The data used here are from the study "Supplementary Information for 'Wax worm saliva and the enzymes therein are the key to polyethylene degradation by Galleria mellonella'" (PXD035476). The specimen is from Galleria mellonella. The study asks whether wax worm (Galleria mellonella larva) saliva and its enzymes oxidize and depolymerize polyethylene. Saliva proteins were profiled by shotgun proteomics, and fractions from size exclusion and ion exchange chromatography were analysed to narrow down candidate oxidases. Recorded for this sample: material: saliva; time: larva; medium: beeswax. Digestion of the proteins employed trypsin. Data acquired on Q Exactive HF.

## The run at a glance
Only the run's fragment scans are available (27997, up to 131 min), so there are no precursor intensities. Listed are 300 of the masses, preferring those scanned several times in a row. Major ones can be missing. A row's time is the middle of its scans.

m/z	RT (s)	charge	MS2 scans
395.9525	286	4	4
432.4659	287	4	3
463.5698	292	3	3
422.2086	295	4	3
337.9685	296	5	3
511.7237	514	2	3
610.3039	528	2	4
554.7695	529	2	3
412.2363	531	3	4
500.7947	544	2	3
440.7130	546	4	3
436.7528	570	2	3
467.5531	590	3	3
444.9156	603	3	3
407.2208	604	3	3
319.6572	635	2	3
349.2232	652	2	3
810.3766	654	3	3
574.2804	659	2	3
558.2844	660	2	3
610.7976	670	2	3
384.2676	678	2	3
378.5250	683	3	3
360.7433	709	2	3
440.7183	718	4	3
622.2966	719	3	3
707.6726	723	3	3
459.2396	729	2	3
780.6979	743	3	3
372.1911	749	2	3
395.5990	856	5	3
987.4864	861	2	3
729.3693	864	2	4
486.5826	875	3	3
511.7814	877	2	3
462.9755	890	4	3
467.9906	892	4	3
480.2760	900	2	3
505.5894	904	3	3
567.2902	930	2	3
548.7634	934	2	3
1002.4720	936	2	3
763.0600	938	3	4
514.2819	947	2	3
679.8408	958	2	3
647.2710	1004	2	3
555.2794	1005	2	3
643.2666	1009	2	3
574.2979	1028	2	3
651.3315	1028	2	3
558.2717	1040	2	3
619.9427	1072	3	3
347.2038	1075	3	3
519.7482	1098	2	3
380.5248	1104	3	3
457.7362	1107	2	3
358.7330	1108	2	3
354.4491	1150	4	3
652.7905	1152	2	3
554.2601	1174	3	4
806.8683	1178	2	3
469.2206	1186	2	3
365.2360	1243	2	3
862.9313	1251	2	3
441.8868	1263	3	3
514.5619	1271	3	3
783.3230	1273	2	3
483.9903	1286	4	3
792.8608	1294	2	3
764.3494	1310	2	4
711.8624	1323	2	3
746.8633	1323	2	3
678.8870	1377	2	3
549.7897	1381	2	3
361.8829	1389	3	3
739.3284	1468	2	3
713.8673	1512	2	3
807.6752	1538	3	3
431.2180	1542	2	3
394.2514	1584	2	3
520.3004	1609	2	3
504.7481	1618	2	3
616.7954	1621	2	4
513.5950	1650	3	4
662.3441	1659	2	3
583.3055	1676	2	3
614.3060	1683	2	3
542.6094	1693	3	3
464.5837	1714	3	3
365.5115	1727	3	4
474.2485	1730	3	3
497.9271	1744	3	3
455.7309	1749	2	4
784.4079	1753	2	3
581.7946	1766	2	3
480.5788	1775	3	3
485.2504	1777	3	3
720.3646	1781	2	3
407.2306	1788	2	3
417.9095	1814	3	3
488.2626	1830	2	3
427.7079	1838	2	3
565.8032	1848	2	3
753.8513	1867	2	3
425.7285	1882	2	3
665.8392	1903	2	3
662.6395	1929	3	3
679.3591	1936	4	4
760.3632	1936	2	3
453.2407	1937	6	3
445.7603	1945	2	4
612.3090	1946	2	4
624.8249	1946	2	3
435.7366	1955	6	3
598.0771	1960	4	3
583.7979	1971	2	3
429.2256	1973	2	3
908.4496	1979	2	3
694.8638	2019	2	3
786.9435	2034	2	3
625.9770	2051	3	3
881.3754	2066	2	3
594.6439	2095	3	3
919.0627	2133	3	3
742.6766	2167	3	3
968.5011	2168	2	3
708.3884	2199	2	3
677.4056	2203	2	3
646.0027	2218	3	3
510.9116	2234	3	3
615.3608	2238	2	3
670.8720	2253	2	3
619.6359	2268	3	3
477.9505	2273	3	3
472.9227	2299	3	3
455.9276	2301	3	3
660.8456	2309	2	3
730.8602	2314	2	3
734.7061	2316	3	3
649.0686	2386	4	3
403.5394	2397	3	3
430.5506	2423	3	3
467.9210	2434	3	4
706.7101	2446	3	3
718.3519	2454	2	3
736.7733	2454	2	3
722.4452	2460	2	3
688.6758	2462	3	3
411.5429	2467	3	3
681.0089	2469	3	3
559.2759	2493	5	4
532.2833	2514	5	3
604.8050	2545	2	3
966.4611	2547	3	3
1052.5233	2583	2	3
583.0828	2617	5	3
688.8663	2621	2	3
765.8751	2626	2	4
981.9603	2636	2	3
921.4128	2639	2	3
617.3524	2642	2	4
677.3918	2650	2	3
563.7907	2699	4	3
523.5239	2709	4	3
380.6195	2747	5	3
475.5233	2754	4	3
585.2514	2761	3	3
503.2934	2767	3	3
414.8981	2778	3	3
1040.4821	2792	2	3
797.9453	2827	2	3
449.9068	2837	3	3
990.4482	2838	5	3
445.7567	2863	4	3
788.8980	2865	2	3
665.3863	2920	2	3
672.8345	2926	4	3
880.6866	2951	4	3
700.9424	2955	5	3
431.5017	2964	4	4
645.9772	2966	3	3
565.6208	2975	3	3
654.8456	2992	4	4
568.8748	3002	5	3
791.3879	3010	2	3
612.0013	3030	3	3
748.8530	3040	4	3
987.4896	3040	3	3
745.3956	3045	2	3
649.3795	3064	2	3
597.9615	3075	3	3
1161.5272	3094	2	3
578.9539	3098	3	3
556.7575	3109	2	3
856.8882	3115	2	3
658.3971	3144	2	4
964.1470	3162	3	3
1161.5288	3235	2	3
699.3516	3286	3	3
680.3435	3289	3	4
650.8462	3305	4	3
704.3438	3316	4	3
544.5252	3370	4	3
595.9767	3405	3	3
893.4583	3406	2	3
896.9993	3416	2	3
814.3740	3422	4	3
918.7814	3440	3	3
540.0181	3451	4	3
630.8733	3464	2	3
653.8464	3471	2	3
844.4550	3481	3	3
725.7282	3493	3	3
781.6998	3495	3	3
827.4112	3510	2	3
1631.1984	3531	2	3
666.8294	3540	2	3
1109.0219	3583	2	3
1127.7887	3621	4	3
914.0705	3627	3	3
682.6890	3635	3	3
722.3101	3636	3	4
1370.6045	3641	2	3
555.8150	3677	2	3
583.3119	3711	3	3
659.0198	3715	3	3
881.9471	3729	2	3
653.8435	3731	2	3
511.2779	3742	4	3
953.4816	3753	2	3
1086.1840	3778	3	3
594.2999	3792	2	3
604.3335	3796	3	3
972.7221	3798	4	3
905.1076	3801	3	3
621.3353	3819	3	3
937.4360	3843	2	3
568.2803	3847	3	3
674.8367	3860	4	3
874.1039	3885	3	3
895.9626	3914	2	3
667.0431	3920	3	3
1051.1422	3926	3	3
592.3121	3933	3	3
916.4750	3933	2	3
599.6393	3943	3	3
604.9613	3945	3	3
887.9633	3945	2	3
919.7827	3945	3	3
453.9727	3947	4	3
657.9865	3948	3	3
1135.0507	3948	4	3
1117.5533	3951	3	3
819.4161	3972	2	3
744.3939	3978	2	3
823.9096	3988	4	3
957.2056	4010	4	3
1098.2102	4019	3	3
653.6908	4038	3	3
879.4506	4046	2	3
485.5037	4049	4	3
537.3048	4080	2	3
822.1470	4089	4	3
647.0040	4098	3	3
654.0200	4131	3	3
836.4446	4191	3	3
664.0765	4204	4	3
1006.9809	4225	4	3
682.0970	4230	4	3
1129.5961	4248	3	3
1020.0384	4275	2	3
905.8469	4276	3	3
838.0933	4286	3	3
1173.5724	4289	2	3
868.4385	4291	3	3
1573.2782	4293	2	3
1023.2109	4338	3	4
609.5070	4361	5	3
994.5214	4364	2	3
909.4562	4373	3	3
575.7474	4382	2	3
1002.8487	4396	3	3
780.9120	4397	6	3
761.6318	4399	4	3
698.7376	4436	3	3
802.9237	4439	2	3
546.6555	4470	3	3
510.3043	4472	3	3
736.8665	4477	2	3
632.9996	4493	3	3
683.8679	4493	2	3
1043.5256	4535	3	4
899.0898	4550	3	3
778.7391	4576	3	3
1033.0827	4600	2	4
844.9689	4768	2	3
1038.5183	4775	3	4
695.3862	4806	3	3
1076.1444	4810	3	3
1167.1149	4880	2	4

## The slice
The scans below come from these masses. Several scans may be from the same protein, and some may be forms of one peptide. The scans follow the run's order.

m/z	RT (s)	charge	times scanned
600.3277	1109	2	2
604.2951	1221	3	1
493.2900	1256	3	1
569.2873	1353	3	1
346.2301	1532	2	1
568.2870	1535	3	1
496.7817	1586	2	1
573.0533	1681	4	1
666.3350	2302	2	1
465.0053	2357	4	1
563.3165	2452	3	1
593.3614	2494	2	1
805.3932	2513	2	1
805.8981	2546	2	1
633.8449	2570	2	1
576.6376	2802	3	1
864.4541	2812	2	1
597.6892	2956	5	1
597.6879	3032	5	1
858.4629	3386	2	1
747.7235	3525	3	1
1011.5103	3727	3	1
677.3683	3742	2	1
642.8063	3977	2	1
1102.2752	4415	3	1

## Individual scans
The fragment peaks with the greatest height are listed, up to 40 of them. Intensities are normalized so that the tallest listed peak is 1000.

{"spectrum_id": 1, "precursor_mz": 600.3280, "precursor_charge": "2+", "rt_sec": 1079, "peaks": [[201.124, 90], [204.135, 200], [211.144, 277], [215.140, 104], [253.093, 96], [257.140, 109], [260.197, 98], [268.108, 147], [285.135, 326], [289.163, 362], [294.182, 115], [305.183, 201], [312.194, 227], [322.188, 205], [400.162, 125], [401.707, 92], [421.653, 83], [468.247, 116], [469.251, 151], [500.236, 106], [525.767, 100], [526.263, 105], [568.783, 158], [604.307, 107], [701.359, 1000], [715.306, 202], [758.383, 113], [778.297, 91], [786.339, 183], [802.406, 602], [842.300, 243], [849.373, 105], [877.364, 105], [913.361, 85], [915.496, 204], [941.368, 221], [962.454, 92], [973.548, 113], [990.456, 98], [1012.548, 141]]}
Peptide: VSPITPTVDNR at M+1 (99%)
From: Apyrase-like (LOC113513908, A0ABM3MKM9)
Ions assigned: 289.163 y2; 294.182 int. PIT-H2O; 312.194 int. PIT; 401.707 y7++; 604.307 y5; 701.359 y6; 802.406 y7; 915.496 y8; 1012.548 y9

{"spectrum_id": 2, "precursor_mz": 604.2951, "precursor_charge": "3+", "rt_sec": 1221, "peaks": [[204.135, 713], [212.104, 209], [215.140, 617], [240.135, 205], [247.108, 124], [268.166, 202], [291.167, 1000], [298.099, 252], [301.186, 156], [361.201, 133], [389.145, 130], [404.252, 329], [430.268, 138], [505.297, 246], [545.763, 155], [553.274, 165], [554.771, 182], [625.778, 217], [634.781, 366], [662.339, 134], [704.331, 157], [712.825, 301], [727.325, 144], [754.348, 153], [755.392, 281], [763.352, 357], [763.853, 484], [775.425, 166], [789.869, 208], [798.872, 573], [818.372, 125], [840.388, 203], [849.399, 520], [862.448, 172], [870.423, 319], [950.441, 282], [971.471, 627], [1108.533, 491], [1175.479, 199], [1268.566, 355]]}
Peptide: ITATGVC[+57.0215]HTDSYTLSGK (99%)
From: S-(hydroxymethyl)glutathione dehydrogenase (LOC113521199, A0A6J1X781)
Ions assigned: 204.135 y2; 215.140 b2; 268.166 b3-H2O; 291.167 y3; 298.099 int. C[+57.0215]H; 404.252 y4; 505.297 y5; 545.763 y10-H2O++; 554.771 y10++; 625.778 y11-H2O++; 634.781 y11++; 712.825 y13++; 754.348 y14-H2O++; 755.392 y7; 763.352 y14++; 763.853 y14++ iso1; 789.869 y15-H2O++; 798.872 y15++; 849.399 y16++; 870.423 y8; 971.471 y9; 1108.533 y10; 1268.566 y11

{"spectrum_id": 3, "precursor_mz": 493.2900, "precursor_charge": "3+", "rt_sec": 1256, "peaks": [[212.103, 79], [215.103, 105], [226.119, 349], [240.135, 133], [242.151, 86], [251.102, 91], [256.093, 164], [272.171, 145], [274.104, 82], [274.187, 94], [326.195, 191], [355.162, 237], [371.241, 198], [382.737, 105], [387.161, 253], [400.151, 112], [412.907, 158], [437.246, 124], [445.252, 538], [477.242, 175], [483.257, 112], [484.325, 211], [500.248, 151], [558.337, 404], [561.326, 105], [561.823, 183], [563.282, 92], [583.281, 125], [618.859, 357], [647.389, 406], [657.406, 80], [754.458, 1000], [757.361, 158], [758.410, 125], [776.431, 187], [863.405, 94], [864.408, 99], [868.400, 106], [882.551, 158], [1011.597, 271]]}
Peptide: AGIPQEKPVLGVNR (99%)
From: 3-ketoacyl-CoA thiolase, mitochondrial (LOC113515766, A0A6J1WLV3)
Ions assigned: 226.119 int. PQ; 242.151 b3; 355.162 int. PQE; 412.907 y11+++; 445.252 y4; 483.257 int. PQEK; 558.337 y5; 561.326 y10-H2O++; 561.823 y10-NH3++; 618.859 y11++; 657.406 y6; 754.458 y7; 882.551 y8; 1011.597 y9

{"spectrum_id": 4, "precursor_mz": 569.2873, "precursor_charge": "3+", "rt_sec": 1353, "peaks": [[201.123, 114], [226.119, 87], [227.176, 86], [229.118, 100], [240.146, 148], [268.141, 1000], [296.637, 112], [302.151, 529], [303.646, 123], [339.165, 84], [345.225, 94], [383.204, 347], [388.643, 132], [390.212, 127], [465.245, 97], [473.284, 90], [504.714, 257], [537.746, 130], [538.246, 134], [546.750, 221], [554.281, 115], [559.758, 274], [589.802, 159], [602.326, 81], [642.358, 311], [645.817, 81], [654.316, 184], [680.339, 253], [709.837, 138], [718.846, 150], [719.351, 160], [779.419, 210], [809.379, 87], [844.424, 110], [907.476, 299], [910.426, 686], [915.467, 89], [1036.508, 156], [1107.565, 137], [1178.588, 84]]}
Peptide: VAVEEAAEGAHGELAPR (99%)
From: LOW QUALITY PROTEIN: calsyntenin-1 (LOC113519465, A0ABM3MNR2)
Ions assigned: 390.212 y7++; 554.281 y11++; 589.802 y12++; 642.358 y6; 645.817 y13-NH3++; 654.316 y13++; 709.837 y14-H2O++; 718.846 y14++; 719.351 y14++ iso1; 779.419 y7; 907.476 y9; 1036.508 y10; 1107.565 y11; 1178.588 y12

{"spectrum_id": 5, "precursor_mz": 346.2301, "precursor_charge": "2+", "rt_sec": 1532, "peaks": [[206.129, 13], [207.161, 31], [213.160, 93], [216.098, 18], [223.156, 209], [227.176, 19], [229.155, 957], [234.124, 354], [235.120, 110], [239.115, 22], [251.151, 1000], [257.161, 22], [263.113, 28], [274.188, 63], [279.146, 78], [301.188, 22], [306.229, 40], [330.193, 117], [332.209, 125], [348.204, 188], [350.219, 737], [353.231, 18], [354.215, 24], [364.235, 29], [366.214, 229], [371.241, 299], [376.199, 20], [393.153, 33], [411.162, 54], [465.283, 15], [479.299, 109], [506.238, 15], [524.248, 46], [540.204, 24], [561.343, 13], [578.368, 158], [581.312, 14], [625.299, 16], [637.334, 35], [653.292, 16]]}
Peptide: no confident match

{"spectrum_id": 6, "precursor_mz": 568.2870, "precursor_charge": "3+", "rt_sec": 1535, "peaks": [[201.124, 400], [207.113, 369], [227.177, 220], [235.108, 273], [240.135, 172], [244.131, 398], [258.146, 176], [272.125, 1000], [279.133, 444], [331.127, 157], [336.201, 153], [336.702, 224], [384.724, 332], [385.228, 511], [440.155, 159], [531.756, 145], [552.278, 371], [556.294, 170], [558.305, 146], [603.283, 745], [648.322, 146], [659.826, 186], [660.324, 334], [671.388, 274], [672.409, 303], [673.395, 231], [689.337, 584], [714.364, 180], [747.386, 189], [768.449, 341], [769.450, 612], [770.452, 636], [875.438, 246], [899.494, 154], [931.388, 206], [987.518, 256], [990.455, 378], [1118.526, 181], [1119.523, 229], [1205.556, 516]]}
Peptide: DGVILSGADSVHNYQK (99%)
From: LOW QUALITY PROTEIN: calsyntenin-1 (LOC113519465, A0ABM3MNR2)
Ions assigned: 244.131 a3; 258.146 y2-NH3; 272.125 b3; 331.127 int. SGAD; 552.278 y4; 603.283 y11++; 659.826 y12++; 689.337 y5; 875.438 y7; 1118.526 y10; 1119.523 y10 iso1; 1205.556 y11

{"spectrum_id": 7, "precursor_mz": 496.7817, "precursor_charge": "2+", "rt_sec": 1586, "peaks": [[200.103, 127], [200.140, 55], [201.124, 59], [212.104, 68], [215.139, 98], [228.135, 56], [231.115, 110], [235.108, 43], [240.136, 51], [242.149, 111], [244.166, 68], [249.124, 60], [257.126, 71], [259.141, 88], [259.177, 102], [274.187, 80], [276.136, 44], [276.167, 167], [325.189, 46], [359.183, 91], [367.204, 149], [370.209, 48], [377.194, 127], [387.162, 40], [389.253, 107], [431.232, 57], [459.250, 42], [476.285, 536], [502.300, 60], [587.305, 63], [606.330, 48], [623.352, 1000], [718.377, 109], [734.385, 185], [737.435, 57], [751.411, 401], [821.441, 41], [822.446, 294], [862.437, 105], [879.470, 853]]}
Peptide: LGAQFSITR (99%)
From: 3-ketoacyl-CoA thiolase, mitochondrial (LOC113515766, A0A6J1WLV3)
Ions assigned: 200.103 int. AQ; 201.124 int. SI; 215.139 int. IT; 235.108 int. FS; 242.149 b3; 257.126 int. GAQ; 259.141 y2-NH3; 276.136 int. QF; 276.167 y2; 367.204 y6-H2O++; 370.209 b4; 389.253 y3; 431.232 y8-H2O++; 476.285 y4; 606.330 y5-NH3; 623.352 y5; 734.385 y6-NH3; 751.411 y6; 822.446 y7; 862.437 y8-NH3; 879.470 y8

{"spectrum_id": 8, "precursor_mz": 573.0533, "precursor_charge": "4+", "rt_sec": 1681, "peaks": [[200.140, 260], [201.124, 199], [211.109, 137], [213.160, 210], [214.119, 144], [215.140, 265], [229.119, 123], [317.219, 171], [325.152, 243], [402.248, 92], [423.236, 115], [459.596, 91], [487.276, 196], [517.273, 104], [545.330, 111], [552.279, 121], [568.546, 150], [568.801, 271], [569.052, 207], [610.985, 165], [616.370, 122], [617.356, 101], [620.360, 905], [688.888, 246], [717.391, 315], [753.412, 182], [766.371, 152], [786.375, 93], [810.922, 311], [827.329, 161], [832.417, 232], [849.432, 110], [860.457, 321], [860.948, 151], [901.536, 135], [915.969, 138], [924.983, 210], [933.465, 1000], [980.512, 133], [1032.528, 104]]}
Peptide: QVNVEVDEHPRPQTTLEGLK (90%)
From: 3-ketoacyl-CoA thiolase, mitochondrial (LOC113515766, A0A6J1WLV3)
Ions assigned: 200.140 a2; 201.124 int. VE-CO; 211.109 b2-NH3; 214.119 int. VN; 215.140 int. TL; 229.119 int. VE; 317.219 y3; 325.152 b3-NH3; 423.236 b4-H2O; 459.596 y12+++; 552.279 b5-H2O; 568.546 precursor-H2O++++; 568.801 precursor-NH3++++; 569.052 precursor-NH3++++ iso1; 620.360 y11++; 688.888 y12++; 753.412 y13++; 766.371 b7-H2O; 810.922 y14++; 860.457 y15++; 915.969 y16-H2O++; 924.983 y16++

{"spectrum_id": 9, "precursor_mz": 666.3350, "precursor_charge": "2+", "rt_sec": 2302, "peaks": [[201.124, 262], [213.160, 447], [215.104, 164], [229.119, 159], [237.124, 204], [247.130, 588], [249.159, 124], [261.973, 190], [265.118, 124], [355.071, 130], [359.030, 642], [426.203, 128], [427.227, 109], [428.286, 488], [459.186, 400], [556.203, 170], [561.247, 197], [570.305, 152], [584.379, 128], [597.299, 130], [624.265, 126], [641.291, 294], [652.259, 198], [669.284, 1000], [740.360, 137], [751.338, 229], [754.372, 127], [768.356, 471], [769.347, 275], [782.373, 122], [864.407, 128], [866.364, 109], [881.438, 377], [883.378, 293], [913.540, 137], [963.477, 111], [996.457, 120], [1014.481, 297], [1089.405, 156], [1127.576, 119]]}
Peptide: no peptide assigned

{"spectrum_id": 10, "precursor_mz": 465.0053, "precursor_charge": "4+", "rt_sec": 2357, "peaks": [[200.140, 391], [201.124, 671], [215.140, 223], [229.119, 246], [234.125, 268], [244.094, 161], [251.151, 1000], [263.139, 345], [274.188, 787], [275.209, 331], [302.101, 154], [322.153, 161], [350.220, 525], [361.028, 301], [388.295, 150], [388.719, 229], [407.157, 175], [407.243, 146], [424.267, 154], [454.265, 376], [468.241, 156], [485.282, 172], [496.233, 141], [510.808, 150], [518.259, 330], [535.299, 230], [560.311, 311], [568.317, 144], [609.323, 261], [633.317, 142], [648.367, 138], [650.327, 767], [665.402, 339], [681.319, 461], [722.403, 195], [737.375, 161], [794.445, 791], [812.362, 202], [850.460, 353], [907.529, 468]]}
Peptide: LHVGQDADLLENYIKK at M+1 (99%)
From: Apyrase-like (LOC113513908, A0ABM3MKM9)
Ions assigned: 201.124 int. DL-CO; 229.119 int. DL; 244.094 int. QD; 251.151 b2; 275.209 y2; 302.101 int. DAD; 350.220 b3; 388.295 y3; 388.719 y6-H2O++; 407.157 int. ENY; 407.243 b4; 454.265 y7++; 510.808 y8++; 535.299 b5; 568.317 y9++; 648.367 y5-NH3; 650.327 b6; 665.402 y5; 794.445 y6; 907.529 y7

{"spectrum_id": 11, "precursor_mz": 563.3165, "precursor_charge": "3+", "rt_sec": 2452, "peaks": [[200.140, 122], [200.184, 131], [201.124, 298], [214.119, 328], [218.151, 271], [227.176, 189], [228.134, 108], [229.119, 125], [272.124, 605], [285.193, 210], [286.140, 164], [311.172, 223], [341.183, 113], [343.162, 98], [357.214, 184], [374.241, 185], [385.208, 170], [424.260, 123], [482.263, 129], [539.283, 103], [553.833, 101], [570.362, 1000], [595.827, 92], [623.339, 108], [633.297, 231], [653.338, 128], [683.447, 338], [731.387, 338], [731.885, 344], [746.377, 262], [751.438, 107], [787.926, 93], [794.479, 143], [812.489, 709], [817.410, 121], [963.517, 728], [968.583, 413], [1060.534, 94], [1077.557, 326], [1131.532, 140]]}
Peptide: IIGVDINPDKYEIAK (99%)
From: S-(hydroxymethyl)glutathione dehydrogenase (LOC113521199, A0A6J1X781)
Ions assigned: 200.140 y2-H2O; 201.124 y2-NH3; 218.151 y2; 227.176 b2; 272.124 int. GVD; 341.183 int. PDK; 343.162 int. DIN; 385.208 int. IGVD; 482.263 y8++; 539.283 y9++; 595.827 y10++; 623.339 y5; 653.338 y11++; 731.387 y13++; 731.885 y13++ iso1; 746.377 int. PDKYEI; 751.438 y6; 787.926 y14++; 963.517 y8; 1060.534 y9-NH3; 1077.557 y9
Probably co-isolated: GVGVELPVNLK, charge 2, m/z 562.84; its peaks: 214.119 b3; 374.241 y3; 570.362 y5; 683.447 y6; 812.489 y7; 968.583 y9

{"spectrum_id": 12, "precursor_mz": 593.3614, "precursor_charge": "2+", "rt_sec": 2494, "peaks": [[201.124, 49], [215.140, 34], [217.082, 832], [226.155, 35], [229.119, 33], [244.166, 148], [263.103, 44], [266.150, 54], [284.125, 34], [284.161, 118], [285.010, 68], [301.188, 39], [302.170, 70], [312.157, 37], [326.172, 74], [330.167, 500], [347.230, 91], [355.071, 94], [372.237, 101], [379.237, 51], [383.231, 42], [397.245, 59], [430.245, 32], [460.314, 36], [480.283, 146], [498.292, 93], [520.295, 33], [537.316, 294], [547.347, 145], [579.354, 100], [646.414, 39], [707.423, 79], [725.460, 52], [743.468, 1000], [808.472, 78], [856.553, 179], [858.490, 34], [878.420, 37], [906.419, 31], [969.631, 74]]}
Peptide: SEIIPVSLTVK (99%)
From: 3-ketoacyl-CoA thiolase, mitochondrial (LOC113515766, A0A6J1WLV3)
Ions assigned: 201.124 int. SL; 215.140 int. LT; 217.082 b2; 266.150 int. PVS-H2O; 284.161 int. PVS; 302.170 a3; 312.157 b3-H2O; 330.167 b3; 347.230 y3; 372.237 y7++; 397.245 int. IPVS; 460.314 y4; 498.292 int. PVSLT; 547.347 y5; 646.414 y6; 725.460 y7-H2O; 743.468 y7; 856.553 y8; 969.631 y9

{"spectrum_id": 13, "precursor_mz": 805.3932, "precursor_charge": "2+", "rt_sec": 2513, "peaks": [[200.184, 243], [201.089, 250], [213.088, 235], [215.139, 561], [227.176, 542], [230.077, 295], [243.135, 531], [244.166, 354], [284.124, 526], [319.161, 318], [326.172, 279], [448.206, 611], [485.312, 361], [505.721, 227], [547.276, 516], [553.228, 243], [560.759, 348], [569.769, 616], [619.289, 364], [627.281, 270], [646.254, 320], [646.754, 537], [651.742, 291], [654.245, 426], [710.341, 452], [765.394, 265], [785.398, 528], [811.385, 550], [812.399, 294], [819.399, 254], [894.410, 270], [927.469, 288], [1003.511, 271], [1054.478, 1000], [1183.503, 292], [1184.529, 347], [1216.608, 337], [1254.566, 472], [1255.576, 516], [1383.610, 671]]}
Peptide: IIEAEGWTYVEGDK (99%)
From: Uncharacterized protein LOC113512893 (LOC113512893, A0A6J1WFP4)
Ions assigned: 227.176 b2; 319.161 y3; 448.206 y4; 547.276 y5; 710.341 y6; 811.385 y7; 1054.478 y9; 1254.566 y11; 1255.576 y11 iso1; 1383.610 y12

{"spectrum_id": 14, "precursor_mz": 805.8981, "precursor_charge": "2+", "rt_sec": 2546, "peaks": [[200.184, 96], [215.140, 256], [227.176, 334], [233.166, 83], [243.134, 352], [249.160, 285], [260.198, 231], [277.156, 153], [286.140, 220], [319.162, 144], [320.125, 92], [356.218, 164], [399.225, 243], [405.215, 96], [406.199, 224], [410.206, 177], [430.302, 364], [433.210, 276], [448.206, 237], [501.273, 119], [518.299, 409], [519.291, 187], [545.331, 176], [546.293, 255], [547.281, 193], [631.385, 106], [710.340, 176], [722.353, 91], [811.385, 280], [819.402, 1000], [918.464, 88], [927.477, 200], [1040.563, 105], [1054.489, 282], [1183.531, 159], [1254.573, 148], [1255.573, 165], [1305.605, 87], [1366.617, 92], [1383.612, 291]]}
Peptide: IIEAEGWTYVEGDK at M+1 (99%)
From: Uncharacterized protein LOC113512893 (LOC113512893, A0A6J1WFP4)
Ions assigned: 227.176 b2; 286.140 int. VEG; 319.162 y3; 356.218 b3; 406.199 y7++; 448.206 y4; 547.281 y5; 710.340 y6; 811.385 y7; 1054.489 y9; 1183.531 y10; 1254.573 y11; 1255.573 y11 iso1; 1383.612 y12

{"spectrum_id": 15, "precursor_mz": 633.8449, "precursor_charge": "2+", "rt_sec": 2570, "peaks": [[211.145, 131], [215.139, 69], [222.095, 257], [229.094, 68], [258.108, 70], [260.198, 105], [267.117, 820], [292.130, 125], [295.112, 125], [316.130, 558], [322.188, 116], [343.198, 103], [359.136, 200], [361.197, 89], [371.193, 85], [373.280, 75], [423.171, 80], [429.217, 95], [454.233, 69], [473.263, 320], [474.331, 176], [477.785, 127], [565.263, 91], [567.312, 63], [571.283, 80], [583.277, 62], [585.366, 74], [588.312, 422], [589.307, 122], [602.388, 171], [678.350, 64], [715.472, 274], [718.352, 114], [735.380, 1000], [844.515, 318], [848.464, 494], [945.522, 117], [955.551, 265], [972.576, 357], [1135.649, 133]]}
Peptide: MYQEIQTLLK (99%)
From: Apyrase-like (LOC113513908, A0ABM3MKM9)
Ions assigned: 260.198 y2; 267.117 a2; 295.112 b2; 343.198 int. IQT; 371.193 int. QEI; 373.280 y3; 423.171 b3; 474.331 y4; 477.785 y8-H2O++; 585.366 y5-NH3; 602.388 y5; 715.472 y6; 844.515 y7; 955.551 y8-NH3; 972.576 y8; 1135.649 y9

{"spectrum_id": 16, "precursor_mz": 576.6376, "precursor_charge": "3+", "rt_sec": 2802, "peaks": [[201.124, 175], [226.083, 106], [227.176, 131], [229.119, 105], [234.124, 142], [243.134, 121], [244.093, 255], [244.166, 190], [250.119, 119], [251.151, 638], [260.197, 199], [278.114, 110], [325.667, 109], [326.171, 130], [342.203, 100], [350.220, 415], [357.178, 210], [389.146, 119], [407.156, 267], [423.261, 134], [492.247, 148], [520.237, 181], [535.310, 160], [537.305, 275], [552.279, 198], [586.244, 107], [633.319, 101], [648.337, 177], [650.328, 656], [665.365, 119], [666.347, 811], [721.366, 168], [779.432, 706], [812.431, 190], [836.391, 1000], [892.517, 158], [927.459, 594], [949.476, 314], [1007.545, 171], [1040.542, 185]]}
Peptide: LHVGQDADLLENYIK (99%)
From: Apyrase-like (LOC113513908, A0ABM3MKM9)
Ions assigned: 201.124 int. DL-CO; 229.119 int. DL; 243.134 int. LE; 244.093 int. QD; 250.119 int. NY-CO; 251.151 b2; 260.197 y2; 278.114 int. NY; 325.667 b6++; 350.220 b3; 357.178 int. LEN; 389.146 int. ENY-H2O; 407.156 int. ENY; 423.261 y3; 537.305 y4; 648.337 y5-H2O; 650.328 b6; 666.347 y5; 721.366 b7; 779.432 y6; 836.391 b8; 892.517 y7; 949.476 b9; 1007.545 y8
Probably co-isolated: ILDFINQYK, charge 2, m/z 577.32; its peaks: 227.176 b2; 342.203 b3; 552.279 y4; 665.365 y5; 812.431 y6; 927.459 y7; 1040.542 y8

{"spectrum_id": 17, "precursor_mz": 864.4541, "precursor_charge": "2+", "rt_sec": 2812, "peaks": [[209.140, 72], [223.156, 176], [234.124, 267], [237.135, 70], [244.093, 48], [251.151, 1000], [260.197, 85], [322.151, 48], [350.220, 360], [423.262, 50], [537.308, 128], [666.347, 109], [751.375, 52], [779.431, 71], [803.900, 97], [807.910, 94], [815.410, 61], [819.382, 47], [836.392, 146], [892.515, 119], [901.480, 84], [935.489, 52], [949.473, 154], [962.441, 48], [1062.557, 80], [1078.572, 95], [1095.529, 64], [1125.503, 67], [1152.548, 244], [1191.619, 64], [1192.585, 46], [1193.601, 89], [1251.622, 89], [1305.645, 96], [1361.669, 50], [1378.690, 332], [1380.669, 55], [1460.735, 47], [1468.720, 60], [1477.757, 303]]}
The same neutral mass as scan 16, at another charge and at about the same time. Recurring here: scan 16's b8, b9, y2, y3, y4, y5, y6 and y7.
Peptide: LHVGQDADLLENYIK (99%)
From: Apyrase-like (LOC113513908, A0ABM3MKM9)
Ions assigned: 209.140 int. HV-CO; 223.156 a2; 237.135 int. HV; 244.093 int. QD; 251.151 b2; 260.197 y2; 350.220 b3; 423.262 y3; 537.308 y4; 666.347 y5; 779.431 y6; 807.910 y14++; 836.392 b8; 892.515 y7; 949.473 b9; 1062.557 b10; 1078.572 y9; 1193.601 y10; 1305.645 b12; 1361.669 y12-NH3; 1378.690 y12; 1460.735 y13-NH3; 1468.720 b13; 1477.757 y13
Probably co-isolated: AAEGFVGC[+57.0215]ALEANVYR, charge 2, m/z 863.92; its peaks: 751.375 y6; 1095.529 y9; 1152.548 y10; 1251.622 y11

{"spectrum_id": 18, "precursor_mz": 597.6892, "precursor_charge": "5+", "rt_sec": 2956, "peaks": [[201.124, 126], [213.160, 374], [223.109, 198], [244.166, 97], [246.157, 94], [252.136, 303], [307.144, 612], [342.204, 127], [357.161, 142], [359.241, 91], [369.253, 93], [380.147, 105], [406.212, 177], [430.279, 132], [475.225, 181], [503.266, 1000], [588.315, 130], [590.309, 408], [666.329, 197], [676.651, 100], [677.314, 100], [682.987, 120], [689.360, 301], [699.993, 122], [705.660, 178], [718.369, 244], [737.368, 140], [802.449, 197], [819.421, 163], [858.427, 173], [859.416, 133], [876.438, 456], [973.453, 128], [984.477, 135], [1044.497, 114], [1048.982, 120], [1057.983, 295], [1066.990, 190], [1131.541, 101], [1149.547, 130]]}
Peptide: LDIIHYNDFHDRFEETSIAYPVC[+57.0215]K at M+2 (90%)
From: Apyrase-like (LOC113513908, A0ABM3MKM9)
Ions assigned: 201.124 a2; 252.136 y4++; 307.144 y2; 342.204 b3; 357.161 int. PVC[+57.0215]; 406.212 y3; 503.266 y4; 666.329 y5; 737.368 y6; 984.477 b8; 1048.982 y17-NH3++; 1057.983 b17-H2O++; 1066.990 b17++; 1131.541 b9

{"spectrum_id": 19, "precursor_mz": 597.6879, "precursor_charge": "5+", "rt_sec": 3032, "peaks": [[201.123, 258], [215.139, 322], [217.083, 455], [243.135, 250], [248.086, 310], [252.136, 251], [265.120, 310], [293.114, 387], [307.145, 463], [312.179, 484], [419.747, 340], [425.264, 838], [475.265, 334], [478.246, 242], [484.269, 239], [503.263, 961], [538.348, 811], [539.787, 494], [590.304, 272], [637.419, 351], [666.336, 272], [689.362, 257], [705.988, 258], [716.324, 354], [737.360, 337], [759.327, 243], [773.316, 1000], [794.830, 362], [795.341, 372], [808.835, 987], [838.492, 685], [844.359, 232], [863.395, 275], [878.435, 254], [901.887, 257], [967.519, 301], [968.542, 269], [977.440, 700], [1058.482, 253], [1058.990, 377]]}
Peptide: LDIIHYN[+0.9840]DFHDRFEETSIAYPVC[+57.0215]K at M+1 (45%); else LDIIHYNDFHDRFEETSIAYPVC[+57.0215]K at M+2 (10%)
Either deamidation, or the instrument picked a heavier isotope.
From: Apyrase-like (LOC113513908, A0ABM3MKM9), if the peptide is right
Ions assigned for the leading candidate: 201.123 a2; 252.136 y4++; 307.145 y2; 503.263 y4; 666.336 y5; 737.360 y6; 1058.482 b17-H2O++; 1058.990 b17-H2O++ iso1

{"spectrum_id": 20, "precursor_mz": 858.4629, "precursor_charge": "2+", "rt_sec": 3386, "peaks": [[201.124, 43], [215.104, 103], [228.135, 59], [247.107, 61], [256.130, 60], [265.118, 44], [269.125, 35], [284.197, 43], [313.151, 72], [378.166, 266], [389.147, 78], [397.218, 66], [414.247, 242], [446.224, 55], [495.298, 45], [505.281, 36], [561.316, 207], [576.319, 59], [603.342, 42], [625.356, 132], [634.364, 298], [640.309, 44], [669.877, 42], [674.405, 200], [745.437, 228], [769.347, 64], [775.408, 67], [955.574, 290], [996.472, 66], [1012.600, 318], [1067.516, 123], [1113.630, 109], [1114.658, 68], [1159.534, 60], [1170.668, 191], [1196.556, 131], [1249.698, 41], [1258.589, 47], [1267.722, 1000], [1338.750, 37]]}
Peptide: VDYAPGTGPLALFPAAR (99%)
From: LOW QUALITY PROTEIN: calsyntenin-1 (LOC113519465, A0ABM3MNR2)
Ions assigned: 215.104 b2; 256.130 int. PGT; 313.151 int. PGTG; 378.166 b3; 397.218 y4-NH3; 414.247 y4; 561.316 y5; 625.356 y13-H2O++; 634.364 y13++; 669.877 y14++; 674.405 y6; 745.437 y7; 955.574 y9; 1012.600 y10; 1113.630 y11; 1170.668 y12; 1249.698 y13-H2O; 1267.722 y13; 1338.750 y14

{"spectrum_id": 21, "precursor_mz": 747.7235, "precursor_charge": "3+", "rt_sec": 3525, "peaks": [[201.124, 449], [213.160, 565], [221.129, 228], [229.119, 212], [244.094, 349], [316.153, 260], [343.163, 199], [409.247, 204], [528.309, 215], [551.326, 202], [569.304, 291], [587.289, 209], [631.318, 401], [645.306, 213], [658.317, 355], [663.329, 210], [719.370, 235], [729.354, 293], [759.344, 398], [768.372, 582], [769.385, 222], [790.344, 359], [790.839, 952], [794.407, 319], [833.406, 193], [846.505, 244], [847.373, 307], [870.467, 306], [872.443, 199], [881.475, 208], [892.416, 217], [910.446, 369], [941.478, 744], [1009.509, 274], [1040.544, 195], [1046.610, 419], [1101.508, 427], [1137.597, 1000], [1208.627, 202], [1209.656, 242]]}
Peptide: VIVTDVNEYAPVFNEAAYVK (99%)
From: LOW QUALITY PROTEIN: calsyntenin-1 (LOC113519465, A0ABM3MNR2)
Ions assigned: 213.160 b2; 316.153 int. VTD; 343.163 int. VNE; 409.247 y3; 528.309 b5; 551.326 y5; 569.304 y10++; 587.289 int. PVFNE; 663.329 y6-NH3; 794.407 y7; 870.467 b8; 941.478 y8; 1040.544 y9; 1137.597 y10; 1208.627 y11

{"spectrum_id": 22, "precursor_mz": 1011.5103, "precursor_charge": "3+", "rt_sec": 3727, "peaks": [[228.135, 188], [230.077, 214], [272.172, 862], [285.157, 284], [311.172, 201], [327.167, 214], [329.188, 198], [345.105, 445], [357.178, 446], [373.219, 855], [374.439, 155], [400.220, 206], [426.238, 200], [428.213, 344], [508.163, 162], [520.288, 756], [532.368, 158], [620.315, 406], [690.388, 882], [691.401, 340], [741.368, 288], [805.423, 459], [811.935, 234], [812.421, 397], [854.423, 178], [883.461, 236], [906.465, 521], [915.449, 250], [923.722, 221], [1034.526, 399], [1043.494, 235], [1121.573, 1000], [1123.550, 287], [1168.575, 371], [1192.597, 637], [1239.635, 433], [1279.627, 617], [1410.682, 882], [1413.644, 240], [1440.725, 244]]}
Peptide: EAGVAPTQVDTVAVGQVMSASQTDGIFTPR (98%)
From: 3-ketoacyl-CoA thiolase, mitochondrial (LOC113515766, A0A6J1WLV3)
Ions assigned: 228.135 int. QV; 272.172 y2; 285.157 int. VGQ; 327.167 int. PTQ; 357.178 b4; 373.219 y3; 400.220 a5; 426.238 int. PTQV; 428.213 b5; 520.288 y4; 690.388 y6; 805.423 y7; 906.465 y8; 1034.526 y9; 1121.573 y10; 1168.575 b12; 1192.597 y11; 1239.635 b13; 1279.627 y12; 1410.682 y13

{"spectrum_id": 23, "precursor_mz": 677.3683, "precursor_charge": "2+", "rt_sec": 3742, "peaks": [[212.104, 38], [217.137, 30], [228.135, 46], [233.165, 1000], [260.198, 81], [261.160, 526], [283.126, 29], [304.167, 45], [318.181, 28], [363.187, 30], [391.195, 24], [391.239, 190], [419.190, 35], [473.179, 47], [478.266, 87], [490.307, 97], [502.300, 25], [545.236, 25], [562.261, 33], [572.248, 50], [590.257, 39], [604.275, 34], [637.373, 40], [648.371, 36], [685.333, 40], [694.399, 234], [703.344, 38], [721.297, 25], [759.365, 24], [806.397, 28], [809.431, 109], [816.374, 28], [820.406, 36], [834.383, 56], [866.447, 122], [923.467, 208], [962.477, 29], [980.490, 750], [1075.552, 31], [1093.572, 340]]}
Peptide: FLLGGGN[+0.9840]GFVMLK (99%)
From: Apyrase-like (LOC113513908, A0ABM3MKM9)
Ions assigned: 228.135 int. LGG; 233.165 a2; 260.198 y2; 261.160 b2; 304.167 int. GFV; 391.239 y3; 419.190 int. N[+0.9840]GFV; 490.307 y4; 637.373 y5; 694.399 y6; 809.431 y7; 866.447 y8; 923.467 y9; 980.490 y10; 1093.572 y11

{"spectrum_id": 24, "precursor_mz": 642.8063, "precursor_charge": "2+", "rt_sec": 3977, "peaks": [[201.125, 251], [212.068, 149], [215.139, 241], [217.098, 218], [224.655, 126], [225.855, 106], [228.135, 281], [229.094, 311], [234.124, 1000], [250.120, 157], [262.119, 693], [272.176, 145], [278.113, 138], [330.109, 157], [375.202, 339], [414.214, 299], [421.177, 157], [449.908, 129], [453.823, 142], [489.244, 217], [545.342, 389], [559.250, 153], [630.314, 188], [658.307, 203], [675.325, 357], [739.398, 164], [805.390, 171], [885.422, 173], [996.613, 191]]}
Peptide: NFINWINNYS (65%)
From: Cytochrome c oxidase subunit 2 (COII, P29874), if the peptide is right
Ions assigned: 228.135 int. IN; 229.094 int. NN; 234.124 a2; 250.120 int. NY-CO; 262.119 b2; 278.113 int. NY; 375.202 b3; 414.214 int. INW; 489.244 b4; 658.307 b5-NH3; 675.325 b5; 885.422 b7-NH3

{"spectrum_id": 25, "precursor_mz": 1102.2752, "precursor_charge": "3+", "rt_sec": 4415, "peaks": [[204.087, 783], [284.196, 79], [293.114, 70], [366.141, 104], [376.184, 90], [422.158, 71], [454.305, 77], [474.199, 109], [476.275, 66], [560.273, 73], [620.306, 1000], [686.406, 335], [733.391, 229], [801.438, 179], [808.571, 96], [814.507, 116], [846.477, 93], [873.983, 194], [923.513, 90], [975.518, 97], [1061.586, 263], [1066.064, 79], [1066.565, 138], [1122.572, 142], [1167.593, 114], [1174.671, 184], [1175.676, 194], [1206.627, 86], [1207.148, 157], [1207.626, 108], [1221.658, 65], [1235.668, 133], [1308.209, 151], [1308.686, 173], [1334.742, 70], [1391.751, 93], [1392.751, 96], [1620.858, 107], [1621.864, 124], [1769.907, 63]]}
Peptide: KIGIIGLITTETATSSN[+0.9840]SQNVIFLDPIETVK at M+1 (25%); else KIGIIGLITTETATSSNSQN[+0.9840]VIFLDPIETVK at M+1 (20%); else KIGIIGLITTETATSSNSQ[+0.9840]NVIFLDPIETVK at M+1 (5%); else KIGIIGLITTETATSSNSQNVIFLDPIETVK at M+2 (5%)
Either deamidation, or the instrument picked a heavier isotope.
From: Apyrase-like (LOC113513908, A0ABM3MKM9), if the peptide is right
Ions assigned for the leading candidate: 476.275 y4; 686.406 y6; 801.438 y7; 808.571 b8; 1061.586 y9; 1174.671 y10; 1175.676 y10 iso1

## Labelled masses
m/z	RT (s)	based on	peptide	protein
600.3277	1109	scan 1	VSPITPTVDNR at M+1	Apyrase-like (A0ABM3MKM9)
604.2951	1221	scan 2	ITATGVC[+57.0215]HTDSYTLSGK	S-(hydroxymethyl)glutathione dehydrogenase (A0A6J1X781)
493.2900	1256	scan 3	AGIPQEKPVLGVNR	3-ketoacyl-CoA thiolase, mitochondrial (A0A6J1WLV3)
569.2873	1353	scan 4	VAVEEAAEGAHGELAPR	LOW QUALITY PROTEIN: calsyntenin-1 (A0ABM3MNR2)
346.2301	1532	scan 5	not assigned	-
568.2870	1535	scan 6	DGVILSGADSVHNYQK	LOW QUALITY PROTEIN: calsyntenin-1 (A0ABM3MNR2)
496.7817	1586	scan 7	LGAQFSITR	3-ketoacyl-CoA thiolase, mitochondrial (A0A6J1WLV3)
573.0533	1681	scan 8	QVNVEVDEHPRPQTTLEGLK	3-ketoacyl-CoA thiolase, mitochondrial (A0A6J1WLV3)
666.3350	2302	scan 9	not assigned	-
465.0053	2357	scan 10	LHVGQDADLLENYIKK at M+1	Apyrase-like (A0ABM3MKM9)
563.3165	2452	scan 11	IIGVDINPDKYEIAK	S-(hydroxymethyl)glutathione dehydrogenase (A0A6J1X781)
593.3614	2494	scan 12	SEIIPVSLTVK	3-ketoacyl-CoA thiolase, mitochondrial (A0A6J1WLV3)
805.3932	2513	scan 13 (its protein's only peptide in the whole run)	IIEAEGWTYVEGDK	Uncharacterized protein LOC113512893 (A0A6J1WFP4) (rests on one peptide)
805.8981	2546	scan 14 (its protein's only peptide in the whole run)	IIEAEGWTYVEGDK at M+1	Uncharacterized protein LOC113512893 (A0A6J1WFP4) (rests on one peptide)
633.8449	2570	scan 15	MYQEIQTLLK	Apyrase-like (A0ABM3MKM9)
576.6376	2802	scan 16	LHVGQDADLLENYIK	Apyrase-like (A0ABM3MKM9)
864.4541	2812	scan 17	LHVGQDADLLENYIK	Apyrase-like (A0ABM3MKM9)
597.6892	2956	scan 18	LDIIHYNDFHDRFEETSIAYPVC[+57.0215]K at M+2	Apyrase-like (A0ABM3MKM9)
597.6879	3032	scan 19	LDIIHYN[+0.9840]DFHDRFEETSIAYPVC[+57.0215]K at M+1 (only a guess)	Apyrase-like (A0ABM3MKM9), if the peptide is right
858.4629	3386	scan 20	VDYAPGTGPLALFPAAR	LOW QUALITY PROTEIN: calsyntenin-1 (A0ABM3MNR2)
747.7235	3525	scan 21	VIVTDVNEYAPVFNEAAYVK	LOW QUALITY PROTEIN: calsyntenin-1 (A0ABM3MNR2)
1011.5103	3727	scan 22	EAGVAPTQVDTVAVGQVMSASQTDGIFTPR	3-ketoacyl-CoA thiolase, mitochondrial (A0A6J1WLV3)
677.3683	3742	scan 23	FLLGGGN[+0.9840]GFVMLK	Apyrase-like (A0ABM3MKM9)
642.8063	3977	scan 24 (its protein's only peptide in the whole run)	NFINWINNYS (uncertain)	COII, if the peptide is right (rests on one peptide)
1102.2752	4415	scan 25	KIGIIGLITTETATSSN[+0.9840]SQNVIFLDPIETVK at M+1 (only a guess)	Apyrase-like (A0ABM3MKM9), if the peptide is right

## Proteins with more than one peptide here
- Scans 1, 10, 15, 16, 17, 18 and 23: 6 peptides of Apyrase-like (LOC113513908, A0ABM3MKM9). These scans cover residues 29-52, 65-74, 489-501 and 508-534 of its 539 residues. Scans 19 and 25 may belong here too.
- Scans 2 and 11: 2 peptides of S-(hydroxymethyl)glutathione dehydrogenase (LOC113521199, A0A6J1X781). These scans cover residues 41-57 and 221-235 of its 376 residues.
- Scans 3, 7, 8, 12 and 22: 5 peptides of 3-ketoacyl-CoA thiolase, mitochondrial (LOC113515766, A0A6J1WLV3). These scans cover residues 44-73, 79-92, 170-178, 203-213 and 216-235 of its 396 residues.
- Scans 4, 6, 20 and 21: 4 peptides of LOW QUALITY PROTEIN: calsyntenin-1 (LOC113519465, A0ABM3MNR2). These scans cover residues 127-146, 247-263, 693-708 and 787-803 of its 965 residues.